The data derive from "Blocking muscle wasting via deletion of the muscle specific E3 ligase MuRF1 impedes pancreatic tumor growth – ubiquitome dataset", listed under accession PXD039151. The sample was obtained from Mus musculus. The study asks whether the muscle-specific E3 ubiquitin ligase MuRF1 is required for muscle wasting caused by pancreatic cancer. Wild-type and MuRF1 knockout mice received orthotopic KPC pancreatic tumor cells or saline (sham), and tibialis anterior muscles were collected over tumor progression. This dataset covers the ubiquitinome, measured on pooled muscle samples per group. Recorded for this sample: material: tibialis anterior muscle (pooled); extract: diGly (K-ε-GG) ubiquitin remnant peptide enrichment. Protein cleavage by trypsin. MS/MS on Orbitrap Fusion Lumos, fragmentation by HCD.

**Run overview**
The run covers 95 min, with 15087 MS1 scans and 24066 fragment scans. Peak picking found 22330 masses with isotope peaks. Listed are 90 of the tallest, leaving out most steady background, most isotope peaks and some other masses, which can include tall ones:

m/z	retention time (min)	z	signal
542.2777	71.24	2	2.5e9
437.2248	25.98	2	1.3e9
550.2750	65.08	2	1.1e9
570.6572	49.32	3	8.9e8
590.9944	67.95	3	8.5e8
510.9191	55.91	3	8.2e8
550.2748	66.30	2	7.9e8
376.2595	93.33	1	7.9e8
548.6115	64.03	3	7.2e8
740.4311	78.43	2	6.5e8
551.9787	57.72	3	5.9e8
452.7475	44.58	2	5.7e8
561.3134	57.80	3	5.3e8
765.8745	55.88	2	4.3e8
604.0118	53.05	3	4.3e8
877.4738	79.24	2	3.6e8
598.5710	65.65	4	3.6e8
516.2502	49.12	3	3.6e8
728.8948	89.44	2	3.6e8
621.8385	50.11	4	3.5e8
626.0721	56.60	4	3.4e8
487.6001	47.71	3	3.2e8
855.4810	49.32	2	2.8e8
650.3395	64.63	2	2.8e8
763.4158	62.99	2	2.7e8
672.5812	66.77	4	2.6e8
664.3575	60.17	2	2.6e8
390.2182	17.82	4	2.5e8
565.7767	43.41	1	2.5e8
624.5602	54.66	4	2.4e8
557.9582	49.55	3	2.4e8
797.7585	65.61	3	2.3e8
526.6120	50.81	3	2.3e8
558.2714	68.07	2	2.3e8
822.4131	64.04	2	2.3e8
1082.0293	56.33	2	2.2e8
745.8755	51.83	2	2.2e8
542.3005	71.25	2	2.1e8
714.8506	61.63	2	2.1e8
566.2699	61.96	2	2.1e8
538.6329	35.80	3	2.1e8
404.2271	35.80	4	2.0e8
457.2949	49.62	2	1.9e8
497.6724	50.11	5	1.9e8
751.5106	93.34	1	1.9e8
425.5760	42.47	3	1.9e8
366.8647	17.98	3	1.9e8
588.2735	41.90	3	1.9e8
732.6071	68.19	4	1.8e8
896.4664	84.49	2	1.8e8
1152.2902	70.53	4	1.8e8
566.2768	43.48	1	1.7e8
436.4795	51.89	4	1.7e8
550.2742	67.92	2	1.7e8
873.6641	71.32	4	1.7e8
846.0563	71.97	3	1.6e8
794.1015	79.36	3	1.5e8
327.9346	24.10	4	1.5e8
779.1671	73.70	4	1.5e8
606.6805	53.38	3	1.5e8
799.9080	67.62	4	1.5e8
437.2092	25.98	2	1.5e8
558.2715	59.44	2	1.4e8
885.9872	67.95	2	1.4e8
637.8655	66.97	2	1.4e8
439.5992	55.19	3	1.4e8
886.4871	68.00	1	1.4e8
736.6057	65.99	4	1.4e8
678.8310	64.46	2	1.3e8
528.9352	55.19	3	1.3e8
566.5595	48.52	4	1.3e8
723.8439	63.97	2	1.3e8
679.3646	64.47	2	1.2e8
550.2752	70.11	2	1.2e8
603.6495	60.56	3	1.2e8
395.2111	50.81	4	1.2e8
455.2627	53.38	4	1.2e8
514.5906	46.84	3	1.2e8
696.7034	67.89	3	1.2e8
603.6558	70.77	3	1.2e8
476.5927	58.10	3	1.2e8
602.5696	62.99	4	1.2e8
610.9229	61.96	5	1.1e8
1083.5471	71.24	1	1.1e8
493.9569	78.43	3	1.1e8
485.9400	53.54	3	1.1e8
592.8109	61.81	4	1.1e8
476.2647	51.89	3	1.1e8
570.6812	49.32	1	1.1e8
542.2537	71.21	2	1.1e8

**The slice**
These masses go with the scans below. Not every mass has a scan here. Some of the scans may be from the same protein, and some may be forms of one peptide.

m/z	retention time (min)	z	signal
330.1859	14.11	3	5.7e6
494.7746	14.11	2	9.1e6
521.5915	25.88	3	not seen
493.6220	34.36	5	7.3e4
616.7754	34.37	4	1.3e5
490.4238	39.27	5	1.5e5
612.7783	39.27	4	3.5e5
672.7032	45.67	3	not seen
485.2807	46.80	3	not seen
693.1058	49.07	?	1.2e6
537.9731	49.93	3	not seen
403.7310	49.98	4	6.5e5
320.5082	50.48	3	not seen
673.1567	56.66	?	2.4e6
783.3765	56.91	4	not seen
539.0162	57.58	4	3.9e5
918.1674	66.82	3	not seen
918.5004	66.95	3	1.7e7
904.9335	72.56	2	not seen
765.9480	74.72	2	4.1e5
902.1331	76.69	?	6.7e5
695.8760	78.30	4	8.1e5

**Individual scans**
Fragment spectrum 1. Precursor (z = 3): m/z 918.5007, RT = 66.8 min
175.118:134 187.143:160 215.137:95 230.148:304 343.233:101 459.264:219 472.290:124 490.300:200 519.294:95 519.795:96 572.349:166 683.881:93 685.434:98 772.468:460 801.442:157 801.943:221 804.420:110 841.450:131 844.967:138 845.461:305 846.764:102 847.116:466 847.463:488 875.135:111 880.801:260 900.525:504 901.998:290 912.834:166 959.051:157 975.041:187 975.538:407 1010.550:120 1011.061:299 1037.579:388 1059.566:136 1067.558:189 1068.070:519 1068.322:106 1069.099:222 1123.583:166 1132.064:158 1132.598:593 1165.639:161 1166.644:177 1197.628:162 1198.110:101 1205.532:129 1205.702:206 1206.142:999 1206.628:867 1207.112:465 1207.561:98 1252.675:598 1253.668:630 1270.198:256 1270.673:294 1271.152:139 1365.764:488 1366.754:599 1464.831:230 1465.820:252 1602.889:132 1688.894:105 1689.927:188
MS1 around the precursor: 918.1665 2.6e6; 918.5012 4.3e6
Best hit: ITKFENAFLSHVISQ(deam)HQSLLGNIR
Match probability: 80%
Matched peaks: 1206.142 [y21(2+)], 1253.668 [y11], 1366.754 [y12], 1132.598 [y20(2+)], 1068.070 [y19(2+)], 900.525 [y8], 847.116 [y22(3+)], 772.468 [y7], 975.538 [y17(2+)], 1037.579 [y9], 845.461 [y15(2+)], 230.148 [internal TK], 1011.061 [y18(2+)], 1270.673 [b11-18], 901.998 [y16(2+)], 880.801 [y23(3+)], 1270.198 [y22(2+)], 1465.820 [y13], 801.943 [y14(2+)], 459.264 [y4], 490.300 [b4], 1689.927 [y15], 1166.644 [y10], 1123.583 [y20-18(2+)], 572.349 [y5], 912.834 [precursor-17(3+)], 1197.628 [y21-17(2+)], 187.143 [a2], 1059.566 [y19-17(2+)], 175.118 [y1], 1602.889 [y14], 472.290 [b4-18], 804.420 [b7], 343.233 [b3], 685.434 [y6], 519.795 [y9(2+) isotope], 215.137 [b2], 519.294 [y9(2+)], 683.881 [y12(2+)]

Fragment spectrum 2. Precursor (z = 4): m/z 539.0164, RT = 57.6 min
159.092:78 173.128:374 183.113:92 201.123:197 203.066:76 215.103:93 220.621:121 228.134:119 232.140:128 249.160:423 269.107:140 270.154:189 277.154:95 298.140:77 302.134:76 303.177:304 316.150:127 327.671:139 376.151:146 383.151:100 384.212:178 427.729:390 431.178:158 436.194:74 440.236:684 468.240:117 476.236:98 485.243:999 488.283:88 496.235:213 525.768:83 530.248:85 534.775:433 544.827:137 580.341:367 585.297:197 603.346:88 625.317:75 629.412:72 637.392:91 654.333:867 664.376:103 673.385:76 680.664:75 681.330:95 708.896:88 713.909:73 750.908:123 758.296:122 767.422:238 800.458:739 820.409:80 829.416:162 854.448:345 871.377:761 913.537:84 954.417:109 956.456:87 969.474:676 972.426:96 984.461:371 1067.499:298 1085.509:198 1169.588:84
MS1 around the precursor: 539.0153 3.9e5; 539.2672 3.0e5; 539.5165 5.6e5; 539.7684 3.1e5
Best hit: LNMHPYDLTVDSLDVHAGR
Match probability: 99%
Matched peaks: 485.243 [y9(2+)], 654.333 [y6], 871.377 [b7], 440.236 [y4], 969.474 [y9], 534.775 [y10(2+)], 427.729 [y8(2+)], 173.128 [internal TV-28], 984.461 [b8], 854.448 [y8], 303.177 [y3], 1067.499 [b9-18], 767.422 [y7], 496.235 [b4], 1085.509 [b9], 585.297 [y11(2+)], 201.123 [internal TV], 270.154 [y5(2+)], 384.212 [y7(2+)], 829.416 [y15(2+)], 431.178 [internal DSLD], 376.151 [internal PYD], 269.107 [internal MH], 327.671 [y6(2+)], 232.140 [y2], 316.150 [internal TVD], 220.621 [y4(2+)], 228.134 [b2], 468.240 [a4], 383.151 [internal NMH], 476.236 [y9-18(2+)], 215.103 [internal VD], 183.113 [internal TV-18], 1169.588 [y11], 525.768 [y10-18(2+)], 820.409 [y15-18(2+)], 298.140 [internal TVD-18], 302.134 [internal VDS], 203.066 [internal DS], 680.664 [y18(3+)], 436.194 [b7(2+)]

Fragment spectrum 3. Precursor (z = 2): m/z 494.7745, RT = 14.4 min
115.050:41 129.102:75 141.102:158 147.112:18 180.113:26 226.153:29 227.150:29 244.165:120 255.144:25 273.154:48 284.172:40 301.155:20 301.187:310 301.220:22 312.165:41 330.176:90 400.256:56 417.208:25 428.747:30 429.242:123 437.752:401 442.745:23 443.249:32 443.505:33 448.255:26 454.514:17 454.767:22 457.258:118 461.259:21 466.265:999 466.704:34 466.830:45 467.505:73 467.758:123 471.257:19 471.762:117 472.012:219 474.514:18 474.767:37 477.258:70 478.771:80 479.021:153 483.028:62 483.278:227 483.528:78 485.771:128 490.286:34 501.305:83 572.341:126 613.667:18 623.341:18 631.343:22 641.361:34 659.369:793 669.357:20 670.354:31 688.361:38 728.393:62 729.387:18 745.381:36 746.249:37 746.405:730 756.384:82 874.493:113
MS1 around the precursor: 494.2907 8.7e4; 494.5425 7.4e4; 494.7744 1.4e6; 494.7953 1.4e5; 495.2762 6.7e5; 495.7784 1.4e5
Best hit: K(gg)SSATVGPK
Match probability: 99%
Matched peaks: 659.369 [y7], 746.405 [y8], 301.187 [y3], 485.771 [precursor-18(2+)], 572.341 [y6], 244.165 [y2], 330.176 [b2], 501.305 [y5], 129.102 [y1-18], 728.393 [y8-18], 400.256 [y4], 312.165 [b2-18], 688.361 [b6], 745.381 [b7], 641.361 [y7-18], 670.354 [b6-18], 226.153 [y2-18], 417.208 [b3], 147.112 [y1]

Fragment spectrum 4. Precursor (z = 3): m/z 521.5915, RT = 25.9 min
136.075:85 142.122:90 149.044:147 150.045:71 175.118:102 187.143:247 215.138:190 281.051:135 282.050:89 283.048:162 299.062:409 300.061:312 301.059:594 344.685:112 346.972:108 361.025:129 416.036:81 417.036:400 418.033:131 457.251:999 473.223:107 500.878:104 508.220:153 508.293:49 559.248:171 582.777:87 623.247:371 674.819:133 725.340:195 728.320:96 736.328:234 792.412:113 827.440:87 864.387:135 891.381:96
Best hit: LTGQGK(gg)QIDDAM(ox)R
Match probability: 99%
Matched peaks: 623.247 [y5], 187.143 [a2], 736.328 [y6], 725.340 [y12(2+)], 215.138 [b2], 559.248 [y5-64], 508.220 [y4], 864.387 [y7], 674.819 [y11(2+)], 175.118 [y1], 827.440 [b7]

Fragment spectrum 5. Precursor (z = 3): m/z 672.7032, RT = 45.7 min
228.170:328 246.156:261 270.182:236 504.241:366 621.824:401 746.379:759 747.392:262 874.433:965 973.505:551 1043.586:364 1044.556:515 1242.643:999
Best hit: VKIAFNTPTAVQK(gg)EEAR
Match probability: 99%
Matched peaks: 1242.643 [y10], 874.433 [y6], 746.379 [y5], 973.505 [y7], 621.824 [y10(2+)], 504.241 [y4], 1043.586 [b10], 228.170 [b2], 246.156 [y2]

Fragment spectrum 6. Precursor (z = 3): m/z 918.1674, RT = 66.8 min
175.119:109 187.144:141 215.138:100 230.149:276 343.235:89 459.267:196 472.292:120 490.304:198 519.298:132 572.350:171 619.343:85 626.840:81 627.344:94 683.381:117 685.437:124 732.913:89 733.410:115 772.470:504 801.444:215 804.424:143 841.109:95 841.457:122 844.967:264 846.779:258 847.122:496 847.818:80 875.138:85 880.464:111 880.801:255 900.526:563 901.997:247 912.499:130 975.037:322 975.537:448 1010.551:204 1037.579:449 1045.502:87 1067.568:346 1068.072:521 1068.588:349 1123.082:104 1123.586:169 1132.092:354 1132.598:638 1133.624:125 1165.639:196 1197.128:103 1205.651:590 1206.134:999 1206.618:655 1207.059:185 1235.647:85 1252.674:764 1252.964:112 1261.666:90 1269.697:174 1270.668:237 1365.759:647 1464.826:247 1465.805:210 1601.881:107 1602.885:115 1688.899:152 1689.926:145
Best hit: ITKFENAFLSHVISQHQSLLGNIR
Match probability: 99%
Matched peaks: 1252.674 [y11], 1365.759 [y12], 1132.598 [y20(2+) isotope], 900.526 [y8], 1068.072 [y19(2+) isotope], 772.470 [y7], 1037.579 [y9], 975.537 [y17(2+) isotope], 1132.092 [y20(2+)], 1067.568 [y19(2+)], 975.037 [y17(2+)], 230.149 [internal TK], 844.967 [y15(2+)], 1464.826 [y13], 1270.668 [b11-18], 801.444 [y14(2+)], 1010.551 [y18(2+)], 490.304 [b4], 459.267 [y4], 1165.639 [y10], 572.350 [y5], 1123.586 [y20-17(2+)], 1688.899 [y15], 804.424 [b7], 187.144 [a2], 519.298 [y9(2+)], 912.499 [precursor-17(3+)], 685.437 [y6], 472.292 [b4-18], 683.381 [y12(2+)], 733.410 [y13(2+) isotope], 1602.885 [y14 isotope], 175.119 [y1], 1601.881 [y14], 1123.082 [y20-18(2+)], 1197.128 [y21-17(2+)], 215.138 [b2], 627.344 [y11(2+) isotope], 343.235 [b3], 732.913 [y13(2+)], 619.343 [b5], 1235.647 [y11-17], 626.840 [y11(2+)]

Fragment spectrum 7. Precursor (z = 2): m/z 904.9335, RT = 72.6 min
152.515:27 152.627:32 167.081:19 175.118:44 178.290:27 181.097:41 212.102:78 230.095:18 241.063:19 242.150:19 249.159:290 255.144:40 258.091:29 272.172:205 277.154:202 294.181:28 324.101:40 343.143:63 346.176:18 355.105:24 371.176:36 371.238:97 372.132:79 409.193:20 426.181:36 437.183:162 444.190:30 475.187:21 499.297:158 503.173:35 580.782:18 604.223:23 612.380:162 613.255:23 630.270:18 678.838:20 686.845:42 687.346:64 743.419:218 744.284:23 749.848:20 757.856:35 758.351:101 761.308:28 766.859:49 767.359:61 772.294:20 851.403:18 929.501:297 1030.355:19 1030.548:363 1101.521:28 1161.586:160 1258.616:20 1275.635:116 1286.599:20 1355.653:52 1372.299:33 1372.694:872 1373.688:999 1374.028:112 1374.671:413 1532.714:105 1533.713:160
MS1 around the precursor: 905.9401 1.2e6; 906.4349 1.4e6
Best hit: IYC(cam)PNMTWMIQVPR
Match probability: 99%
Matched peaks: 1373.688 [y11 isotope], 1372.694 [y11], 1030.548 [y8], 929.501 [y7], 249.159 [a2], 743.419 [y6], 272.172 [y2], 277.154 [b2], 612.380 [y5], 437.183 [b3], 1161.586 [y9], 1533.713 [y12 isotope], 499.297 [y4], 1275.635 [y10], 1532.714 [y12], 758.351 [y12-17(2+)], 371.238 [y3], 372.132 [internal C(cam)PN], 212.102 [internal PN], 687.346 [y11(2+) isotope], 343.143 [internal PNM], 767.359 [y12(2+) isotope], 1355.653 [y11-17], 766.859 [y12(2+)], 175.118 [y1], 686.845 [y11(2+)], 255.144 [y2-17], 324.101 [internal YC(cam)], 757.856 [y12-18(2+)], 503.173 [internal C(cam)PNM], 444.190 [internal PNMT], 258.091 [internal C(cam)P], 761.308 [b6-18], 409.193 [a3], 242.150 [internal IQ], 630.270 [b5-18], 230.095 [internal C(cam)P-28]

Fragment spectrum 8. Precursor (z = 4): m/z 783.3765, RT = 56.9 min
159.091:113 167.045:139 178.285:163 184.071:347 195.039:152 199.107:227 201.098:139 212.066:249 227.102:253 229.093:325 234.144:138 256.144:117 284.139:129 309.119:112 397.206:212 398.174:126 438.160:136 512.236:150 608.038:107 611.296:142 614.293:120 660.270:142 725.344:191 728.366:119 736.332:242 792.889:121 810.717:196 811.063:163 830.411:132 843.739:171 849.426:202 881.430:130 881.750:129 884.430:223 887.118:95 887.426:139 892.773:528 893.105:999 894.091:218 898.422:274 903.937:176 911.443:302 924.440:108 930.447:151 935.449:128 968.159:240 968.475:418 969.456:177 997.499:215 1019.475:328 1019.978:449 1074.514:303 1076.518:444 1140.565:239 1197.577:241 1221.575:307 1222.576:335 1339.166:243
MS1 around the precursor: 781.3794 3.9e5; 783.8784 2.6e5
Best hit: NNPEPWNKLGPNEQYKFYSVNVDYSK
Match probability: 90%
Matched peaks: 893.105 [y22(3+) isotope], 892.773 [y22(3+)], 1019.978 [b17-18(2+)], 1076.518 [b9-17], 1222.576 [y10 isotope], 1019.475 [y17(2+)], 229.093 [b2], 1221.575 [y10], 1074.514 [y9], 911.443 [y8], 212.066 [b2-17], 199.107 [y3(2+)], 397.206 [y3], 725.344 [y6], 512.236 [y4], 611.296 [y5], 201.098 [a2], 234.144 [y2], 438.160 [b4-17], 159.091 [W immonium], 309.119 [b3-17]

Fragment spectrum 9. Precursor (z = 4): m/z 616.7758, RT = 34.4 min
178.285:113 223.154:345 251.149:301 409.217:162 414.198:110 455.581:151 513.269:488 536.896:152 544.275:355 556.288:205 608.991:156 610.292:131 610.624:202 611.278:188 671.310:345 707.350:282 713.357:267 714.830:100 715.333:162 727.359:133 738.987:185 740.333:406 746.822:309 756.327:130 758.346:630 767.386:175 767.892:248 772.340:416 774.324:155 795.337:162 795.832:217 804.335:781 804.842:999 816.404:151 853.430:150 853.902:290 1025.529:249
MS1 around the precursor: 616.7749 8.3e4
Best hit: HITGFDSVDDESKHSGHM(ox)FSSK
Match probability: 90%
Matched peaks: 804.842 [y14(2+) isotope], 804.335 [y14(2+)], 758.346 [b7], 772.340 [y14-64(2+)], 740.333 [b7-18], 223.154 [a2], 671.310 [b6], 746.822 [y13(2+)], 251.149 [b2], 795.832 [y14-18(2+) isotope], 556.288 [b5], 409.217 [b4], 795.337 [y14-18(2+)]

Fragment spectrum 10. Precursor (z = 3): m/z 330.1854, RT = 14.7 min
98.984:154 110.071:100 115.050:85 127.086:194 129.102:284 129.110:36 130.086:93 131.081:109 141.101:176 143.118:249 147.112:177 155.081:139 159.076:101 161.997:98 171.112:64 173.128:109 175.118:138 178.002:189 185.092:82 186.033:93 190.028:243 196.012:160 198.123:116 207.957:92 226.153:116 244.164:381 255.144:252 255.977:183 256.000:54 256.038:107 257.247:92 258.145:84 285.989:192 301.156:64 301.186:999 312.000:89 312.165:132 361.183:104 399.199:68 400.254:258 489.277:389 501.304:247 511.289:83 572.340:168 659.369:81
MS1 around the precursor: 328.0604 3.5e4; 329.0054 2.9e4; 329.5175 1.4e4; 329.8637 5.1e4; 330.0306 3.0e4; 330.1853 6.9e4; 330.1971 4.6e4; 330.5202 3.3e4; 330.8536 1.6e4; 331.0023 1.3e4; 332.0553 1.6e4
The same neutral mass as scan 3, in a different charge state and at about the same time. Shared peaks include that scan's y1, y2, y3, y4, y5, y6 and y7.
Best hit: K(gg)SSATVGPK
Match probability: 99%
Matched peaks: 301.186 [y3], 244.164 [y2], 129.102 [y1-18], 400.254 [y4], 501.304 [y5], 147.112 [y1], 572.340 [y6], 312.165 [b2-18], 226.153 [y2-18], 130.086 [y1-17], 258.145 [internal TVG], 659.369 [y7], 399.199 [b3-18]

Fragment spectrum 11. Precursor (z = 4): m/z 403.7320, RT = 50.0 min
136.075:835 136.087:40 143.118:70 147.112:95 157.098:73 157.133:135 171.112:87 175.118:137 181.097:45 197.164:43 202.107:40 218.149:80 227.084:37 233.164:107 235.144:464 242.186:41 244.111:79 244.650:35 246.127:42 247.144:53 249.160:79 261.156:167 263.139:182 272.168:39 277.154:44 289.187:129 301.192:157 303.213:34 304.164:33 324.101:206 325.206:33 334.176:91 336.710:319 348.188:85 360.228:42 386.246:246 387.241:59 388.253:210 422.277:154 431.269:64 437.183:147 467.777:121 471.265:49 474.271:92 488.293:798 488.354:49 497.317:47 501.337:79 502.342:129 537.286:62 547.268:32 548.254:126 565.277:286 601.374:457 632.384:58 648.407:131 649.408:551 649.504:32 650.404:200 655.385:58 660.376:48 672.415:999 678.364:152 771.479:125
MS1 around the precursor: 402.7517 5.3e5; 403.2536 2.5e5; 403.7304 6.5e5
Best hit: KLYC(cam)IYVAIGQKR
Match probability: 99%
Matched peaks: 672.415 [y6], 136.075 [Y immonium], 488.293 [y4], 235.144 [internal YV-28], 601.374 [y5], 336.710 [y6(2+)], 565.277 [b4], 386.246 [y7(2+)], 324.101 [internal YC(cam)], 263.139 [internal YV], 301.192 [y5(2+)], 678.364 [b5], 437.183 [internal LYC(cam)], 175.118 [y1], 548.254 [b4-17], 771.479 [y7], 467.777 [y8(2+)], 334.176 [internal YVA], 171.112 [internal VA], 249.160 [internal LY-28], 143.118 [internal VA-28], 431.269 [y3], 537.286 [a4], 387.241 [b3-18], 655.385 [y6-17], 471.265 [y4-17], 277.154 [internal LY], 242.186 [b2], 244.650 [y4(2+)], 303.213 [y2], 547.268 [b4-18]
Apparently also in the isolation window: GVFIVAAK/2 at m/z 402.75, with 147.112 [y1], 157.098 [b2], 218.149 [y2], 289.187 [y3], 304.164 [b3], 388.253 [y4], 501.337 [y5], 648.407 [y6]

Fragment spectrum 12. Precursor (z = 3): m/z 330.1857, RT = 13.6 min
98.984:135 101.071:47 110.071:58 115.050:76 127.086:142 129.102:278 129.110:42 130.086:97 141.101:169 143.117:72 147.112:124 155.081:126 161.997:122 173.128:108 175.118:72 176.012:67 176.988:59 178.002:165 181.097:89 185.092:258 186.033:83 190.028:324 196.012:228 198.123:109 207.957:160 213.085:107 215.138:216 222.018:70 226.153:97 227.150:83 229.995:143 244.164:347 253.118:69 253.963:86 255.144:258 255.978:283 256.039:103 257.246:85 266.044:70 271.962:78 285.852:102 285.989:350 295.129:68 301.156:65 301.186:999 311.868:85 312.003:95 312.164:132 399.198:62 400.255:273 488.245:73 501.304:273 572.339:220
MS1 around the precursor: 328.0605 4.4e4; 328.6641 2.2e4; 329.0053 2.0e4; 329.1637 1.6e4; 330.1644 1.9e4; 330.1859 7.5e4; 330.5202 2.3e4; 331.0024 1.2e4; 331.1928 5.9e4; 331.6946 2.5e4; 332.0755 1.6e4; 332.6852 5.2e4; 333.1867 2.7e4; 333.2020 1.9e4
Same neutral mass as scan 3, at another charge. Shared peaks include that scan's y1, y2, y3, y4, y5 and y6.
Best hit: K(gg)SSATVGPK
Match probability: 99%
Matched peaks: 301.186 [y3], 244.164 [y2], 129.102 [y1-18], 400.255 [y4], 501.304 [y5], 572.339 [y6], 312.164 [b2-18], 147.112 [y1], 130.086 [y1-17], 226.153 [y2-18], 488.245 [b4], 399.198 [b3-18]

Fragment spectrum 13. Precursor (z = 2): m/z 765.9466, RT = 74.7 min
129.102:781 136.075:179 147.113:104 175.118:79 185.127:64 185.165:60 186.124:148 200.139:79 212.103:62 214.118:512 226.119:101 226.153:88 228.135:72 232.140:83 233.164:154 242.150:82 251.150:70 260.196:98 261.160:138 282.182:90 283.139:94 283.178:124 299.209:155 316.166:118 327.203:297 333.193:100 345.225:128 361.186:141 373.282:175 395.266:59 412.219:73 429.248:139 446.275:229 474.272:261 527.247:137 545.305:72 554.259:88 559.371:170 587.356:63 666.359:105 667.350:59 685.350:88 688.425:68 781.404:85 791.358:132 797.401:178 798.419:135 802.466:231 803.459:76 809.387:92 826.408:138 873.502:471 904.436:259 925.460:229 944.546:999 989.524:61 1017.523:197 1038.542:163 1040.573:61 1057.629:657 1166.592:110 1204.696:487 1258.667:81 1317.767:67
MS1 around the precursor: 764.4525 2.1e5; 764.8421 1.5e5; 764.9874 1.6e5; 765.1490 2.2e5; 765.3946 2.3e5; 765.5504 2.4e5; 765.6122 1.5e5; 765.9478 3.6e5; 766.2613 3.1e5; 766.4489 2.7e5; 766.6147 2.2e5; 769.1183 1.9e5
Best hit: GGVLFIAANESVLLK
Match probability: 99%
Matched peaks: 944.546 [y9], 129.102 [y1-18], 1057.629 [y10], 214.118 [b3], 1204.696 [y11], 873.502 [y8], 327.203 [b4], 474.272 [b5], 802.466 [y7], 446.275 [a5], 373.282 [y3], 559.371 [y5], 299.209 [a4], 233.164 [internal LF-28], 186.124 [a3], 261.160 [internal LF], 147.113 [y1], 260.196 [y2], 688.425 [y6], 1317.767 [y12], 185.127 [internal IA], 587.356 [b6]

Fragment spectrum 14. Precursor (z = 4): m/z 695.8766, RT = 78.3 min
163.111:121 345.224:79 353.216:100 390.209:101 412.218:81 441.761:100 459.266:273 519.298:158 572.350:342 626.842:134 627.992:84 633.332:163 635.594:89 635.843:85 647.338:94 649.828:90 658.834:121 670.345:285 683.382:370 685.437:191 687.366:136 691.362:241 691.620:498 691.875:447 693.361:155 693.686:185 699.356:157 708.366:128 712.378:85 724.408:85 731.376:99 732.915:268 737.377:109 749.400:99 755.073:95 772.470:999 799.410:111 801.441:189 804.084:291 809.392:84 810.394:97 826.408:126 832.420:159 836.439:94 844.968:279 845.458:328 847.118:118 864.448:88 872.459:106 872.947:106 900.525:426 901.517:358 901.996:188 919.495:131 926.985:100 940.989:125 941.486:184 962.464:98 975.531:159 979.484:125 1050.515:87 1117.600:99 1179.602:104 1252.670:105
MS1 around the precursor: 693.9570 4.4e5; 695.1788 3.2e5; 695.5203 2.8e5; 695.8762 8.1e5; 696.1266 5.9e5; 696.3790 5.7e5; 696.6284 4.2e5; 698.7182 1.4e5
Compared with scan 6, this peptide measures about 28.00 Da heavier. Shared peaks include scan 6's y8, y9(2+), y11, y11(2+), y12(2+), y13(2+), y14(2+) and y15(2+). Moved by the same mass: scan 6's b5 to 647.338, b7 to 832.420.
Best hit: (fo)-ITKFENAFLSHVISQHQSLLGNIR
Match probability: 80%
Matched peaks: 772.470 [y7], 691.620 [precursor-17(4+)], 691.875 [precursor-17(4+) isotope], 900.525 [y8], 683.382 [y12(2+)], 901.517 [y16(2+)], 572.350 [y5], 804.084 [y21(3+)], 670.345 [b17(3+)], 844.968 [y15(2+)], 459.266 [y4], 732.915 [y13(2+)], 691.362 [precursor-18(4+)], 685.437 [y6], 801.441 [y14(2+)], 941.486 [b16(2+) isotope], 832.420 [b7], 519.298 [y9(2+)], 699.356 [b18(3+)], 626.842 [y11(2+)], 708.366 [b12(2+)], 979.484 [b8], 940.989 [b16(2+)], 658.834 [b11(2+)], 799.410 [b14-18(2+)], 872.459 [b15(2+)], 1252.670 [y11], 1179.602 [b10], 441.761 [y8-18(2+)], 353.216 [b3-18], 962.464 [b8-17], 755.073 [y20(3+)], 836.439 [y15-17(2+)], 647.338 [b5], 649.828 [b11-18(2+)], 724.408 [y13-17(2+)]

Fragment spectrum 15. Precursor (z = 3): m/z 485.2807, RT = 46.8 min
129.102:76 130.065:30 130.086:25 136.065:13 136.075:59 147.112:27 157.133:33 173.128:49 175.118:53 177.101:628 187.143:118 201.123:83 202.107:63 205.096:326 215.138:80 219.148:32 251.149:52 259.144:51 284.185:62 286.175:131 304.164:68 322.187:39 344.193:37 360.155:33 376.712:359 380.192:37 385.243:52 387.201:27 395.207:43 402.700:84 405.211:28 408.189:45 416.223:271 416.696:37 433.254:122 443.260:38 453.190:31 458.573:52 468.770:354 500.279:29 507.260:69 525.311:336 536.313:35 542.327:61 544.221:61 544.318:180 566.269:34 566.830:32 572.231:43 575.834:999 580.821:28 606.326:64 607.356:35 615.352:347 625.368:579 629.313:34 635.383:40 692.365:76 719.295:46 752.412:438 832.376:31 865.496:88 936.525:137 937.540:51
Best hit: GFVTIAIHAKPGSR
Match probability: 99%
Matched peaks: 575.834 [y11(2+)], 177.101 [a2], 625.368 [y12(2+)], 752.412 [y7], 376.712 [y7(2+)], 468.770 [y9(2+)], 615.352 [y6], 525.311 [y10(2+)], 205.096 [b2], 416.223 [y4], 544.318 [y5], 936.525 [y9], 286.175 [internal TIA], 433.254 [y8(2+)], 187.143 [internal TI-28], 865.496 [y8], 201.123 [internal VT], 215.138 [internal TI], 304.164 [b3], 175.118 [y1], 385.243 [internal VTIA], 251.149 [internal IH], 173.128 [internal VT-28], 322.187 [internal AIH], 566.830 [y11-18(2+)], 500.279 [b5-18], 405.211 [b4], 387.201 [b4-18]

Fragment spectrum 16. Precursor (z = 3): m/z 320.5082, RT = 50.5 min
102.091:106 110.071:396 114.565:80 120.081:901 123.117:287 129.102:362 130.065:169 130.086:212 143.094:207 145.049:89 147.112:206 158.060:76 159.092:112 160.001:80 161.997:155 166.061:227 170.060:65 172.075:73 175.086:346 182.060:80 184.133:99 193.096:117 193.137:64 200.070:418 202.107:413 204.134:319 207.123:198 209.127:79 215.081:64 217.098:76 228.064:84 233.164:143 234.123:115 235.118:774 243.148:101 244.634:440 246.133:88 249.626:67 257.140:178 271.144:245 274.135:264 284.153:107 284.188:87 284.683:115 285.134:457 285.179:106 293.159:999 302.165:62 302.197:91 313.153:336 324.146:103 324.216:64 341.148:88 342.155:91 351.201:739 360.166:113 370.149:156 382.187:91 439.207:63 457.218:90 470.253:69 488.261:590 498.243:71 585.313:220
Best hit: NFLPHFGK
Match probability: 99%
Matched peaks: 293.159 [y5(2+)], 120.081 [F immonium], 351.201 [y3], 488.261 [y4], 244.634 [y4(2+)], 110.071 [H immonium], 129.102 [y1-18], 204.134 [y2], 585.313 [y5], 130.086 [y1-17], 147.112 [y1], 234.123 [a2], 342.155 [internal HFG], 382.187 [internal PHF], 470.253 [y4-18], 439.207 [internal PHFG]

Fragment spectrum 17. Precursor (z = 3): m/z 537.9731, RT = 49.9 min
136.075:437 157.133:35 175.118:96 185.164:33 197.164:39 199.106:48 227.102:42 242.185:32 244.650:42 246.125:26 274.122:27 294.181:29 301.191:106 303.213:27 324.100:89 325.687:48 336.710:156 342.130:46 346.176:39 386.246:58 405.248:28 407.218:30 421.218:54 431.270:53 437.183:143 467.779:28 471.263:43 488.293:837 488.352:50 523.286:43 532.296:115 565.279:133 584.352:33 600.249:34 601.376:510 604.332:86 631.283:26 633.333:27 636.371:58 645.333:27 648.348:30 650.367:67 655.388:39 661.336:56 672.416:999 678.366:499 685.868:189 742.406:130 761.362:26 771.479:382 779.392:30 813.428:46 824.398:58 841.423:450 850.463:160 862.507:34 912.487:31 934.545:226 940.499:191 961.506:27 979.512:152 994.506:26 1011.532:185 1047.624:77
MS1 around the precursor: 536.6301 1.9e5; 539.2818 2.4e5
Same neutral mass as scan 11, in a different charge state and at about the same time. The peaks in common include that scan's y4(2+), y5, y5(2+), y6, y6(2+), y7, y7(2+) and y8(2+).
Best hit: KLYC(cam)IYVAIGQKR
Match probability: 99%
Matched peaks: 672.416 [y6], 488.293 [y4], 601.376 [y5], 678.366 [b5], 841.423 [b6], 136.075 [Y immonium], 771.479 [y7], 934.545 [y8], 940.499 [b7], 685.868 [y11(2+)], 1011.532 [b8], 336.710 [y6(2+)], 437.183 [internal LYC(cam)], 565.279 [b4], 742.406 [y12(2+)], 532.296 [precursor-17(3+)], 301.191 [y5(2+)], 175.118 [y1], 324.100 [internal YC(cam)], 604.332 [y10(2+)], 1047.624 [y9], 650.367 [a5], 824.398 [b6-17], 386.246 [y7(2+)], 661.336 [b5-17], 421.218 [b6(2+)], 431.270 [y3], 813.428 [a6], 471.263 [y4-17], 244.650 [y4(2+)], 655.388 [y6-17], 600.249 [internal YC(cam)IY], 584.352 [y5-17], 242.185 [b2], 405.248 [b3], 467.779 [y8(2+)], 303.213 [y2], 274.122 [internal C(cam)I], 246.125 [internal C(cam)I-28], 994.506 [b8-17]

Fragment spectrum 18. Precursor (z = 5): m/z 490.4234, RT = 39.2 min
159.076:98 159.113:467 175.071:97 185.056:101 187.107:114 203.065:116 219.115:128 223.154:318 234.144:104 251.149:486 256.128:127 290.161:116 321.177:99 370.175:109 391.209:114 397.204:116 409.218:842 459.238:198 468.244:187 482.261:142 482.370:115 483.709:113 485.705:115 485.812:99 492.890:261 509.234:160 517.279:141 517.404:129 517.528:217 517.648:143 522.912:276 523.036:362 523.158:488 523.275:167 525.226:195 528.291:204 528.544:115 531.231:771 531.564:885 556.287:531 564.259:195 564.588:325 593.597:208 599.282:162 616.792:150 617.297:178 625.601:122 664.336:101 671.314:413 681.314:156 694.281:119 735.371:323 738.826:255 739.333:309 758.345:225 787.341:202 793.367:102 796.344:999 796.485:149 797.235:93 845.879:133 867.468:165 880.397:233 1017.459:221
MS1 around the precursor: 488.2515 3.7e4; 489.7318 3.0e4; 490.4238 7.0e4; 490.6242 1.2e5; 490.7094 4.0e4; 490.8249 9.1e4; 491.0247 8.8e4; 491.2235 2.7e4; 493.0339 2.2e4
Relative to scan 9, this peptide measures about 15.99 Da lighter. Recurring here: that scan's b2, b4, b5, b6 and b7. Shifted by that mass, divided by the ion's charge: that scan's y13(2+) to 738.826, y14(2+) to 796.344.
Best hit: HITGFDSVDDESKHSGHMFSSK
Match probability: 99%
Matched peaks: 796.344 [y14(2+)], 531.564 [y14(3+) isotope], 409.218 [b4], 531.231 [y14(3+)], 556.287 [b5], 251.149 [b2], 159.113 [internal SV-28], 671.314 [b6], 564.588 [y15(3+) isotope], 223.154 [a2], 739.333 [y13(2+) isotope], 492.890 [y13(3+)], 738.826 [y13(2+)], 880.397 [y8], 758.345 [b7], 1017.459 [y9], 528.291 [a5], 787.341 [y14-18(2+)], 564.259 [y15(3+)], 468.244 [y4], 617.297 [y11(2+) isotope], 599.282 [y5], 509.234 [y9(2+)], 681.314 [y12(2+)], 616.792 [y11(2+)], 845.879 [y15(2+)], 203.065 [internal DS], 187.107 [internal SV], 391.209 [b4-18], 234.144 [y2], 793.367 [y7], 185.056 [internal DS-18], 321.177 [y3], 159.076 [internal TG], 175.071 [internal SS]

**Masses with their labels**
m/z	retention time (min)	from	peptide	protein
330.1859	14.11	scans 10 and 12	K(gg)SSATVGPK	H2ax
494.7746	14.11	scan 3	K(gg)SSATVGPK	H2ax
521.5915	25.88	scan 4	LTGQGK(gg)QIDDAM(ox)R	Ampd1
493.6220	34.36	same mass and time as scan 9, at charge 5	HITGFDSVDDESKHSGHM(ox)FSSK	Ampd1
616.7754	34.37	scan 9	HITGFDSVDDESKHSGHM(ox)FSSK	Ampd1
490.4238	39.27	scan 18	HITGFDSVDDESKHSGHMFSSK	Ampd1
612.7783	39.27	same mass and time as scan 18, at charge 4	HITGFDSVDDESKHSGHMFSSK	Ampd1
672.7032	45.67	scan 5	VKIAFNTPTAVQK(gg)EEAR	Itm2a
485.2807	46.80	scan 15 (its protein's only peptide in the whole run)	GFVTIAIHAKPGSR	UPF0235 protein C15orf40 homolog (Q9CRC3) (rests on one peptide)
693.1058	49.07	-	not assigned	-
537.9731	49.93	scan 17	KLYC(cam)IYVAIGQKR	Atp5f1a
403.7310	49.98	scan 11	KLYC(cam)IYVAIGQKR	Atp5f1a
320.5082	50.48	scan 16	NFLPHFGK	Ampd1
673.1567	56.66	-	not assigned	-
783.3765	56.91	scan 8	NNPEPWNKLGPNEQYKFYSVNVDYSK	Ndufa4
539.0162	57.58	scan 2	LNMHPYDLTVDSLDVHAGR	Ampd1
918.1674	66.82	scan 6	ITKFENAFLSHVISQHQSLLGNIR	Atp5f1a
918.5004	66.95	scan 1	ITKFENAFLSHVISQ(deam)HQSLLGNIR (uncertain)	Atp5f1a, if the peptide is right
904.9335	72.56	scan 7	IYC(cam)PNMTWMIQVPR	Ampd1
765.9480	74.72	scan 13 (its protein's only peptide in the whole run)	GGVLFIAANESVLLK	Mpi (rests on one peptide)
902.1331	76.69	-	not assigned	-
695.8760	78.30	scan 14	(fo)-ITKFENAFLSHVISQHQSLLGNIR (uncertain)	Atp5f1a, if the peptide is right

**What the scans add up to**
- Scans 2, 4, 7, 9, 16 and 18: 5 peptides of AMP deaminase 1 (Ampd1, Q3V1D3). These scans cover residues 6-18, 346-364, 446-459, 468-475 and 503-524 of its 745 residues.
- Scans 6, 11 and 17: 2 peptides of ATP synthase F(1) complex subunit alpha, mitochondrial (Atp5f1a, Q03265). These scans cover residues 241-253 and 504-527 of its 553 residues. Scans 1 and 14 may belong here too.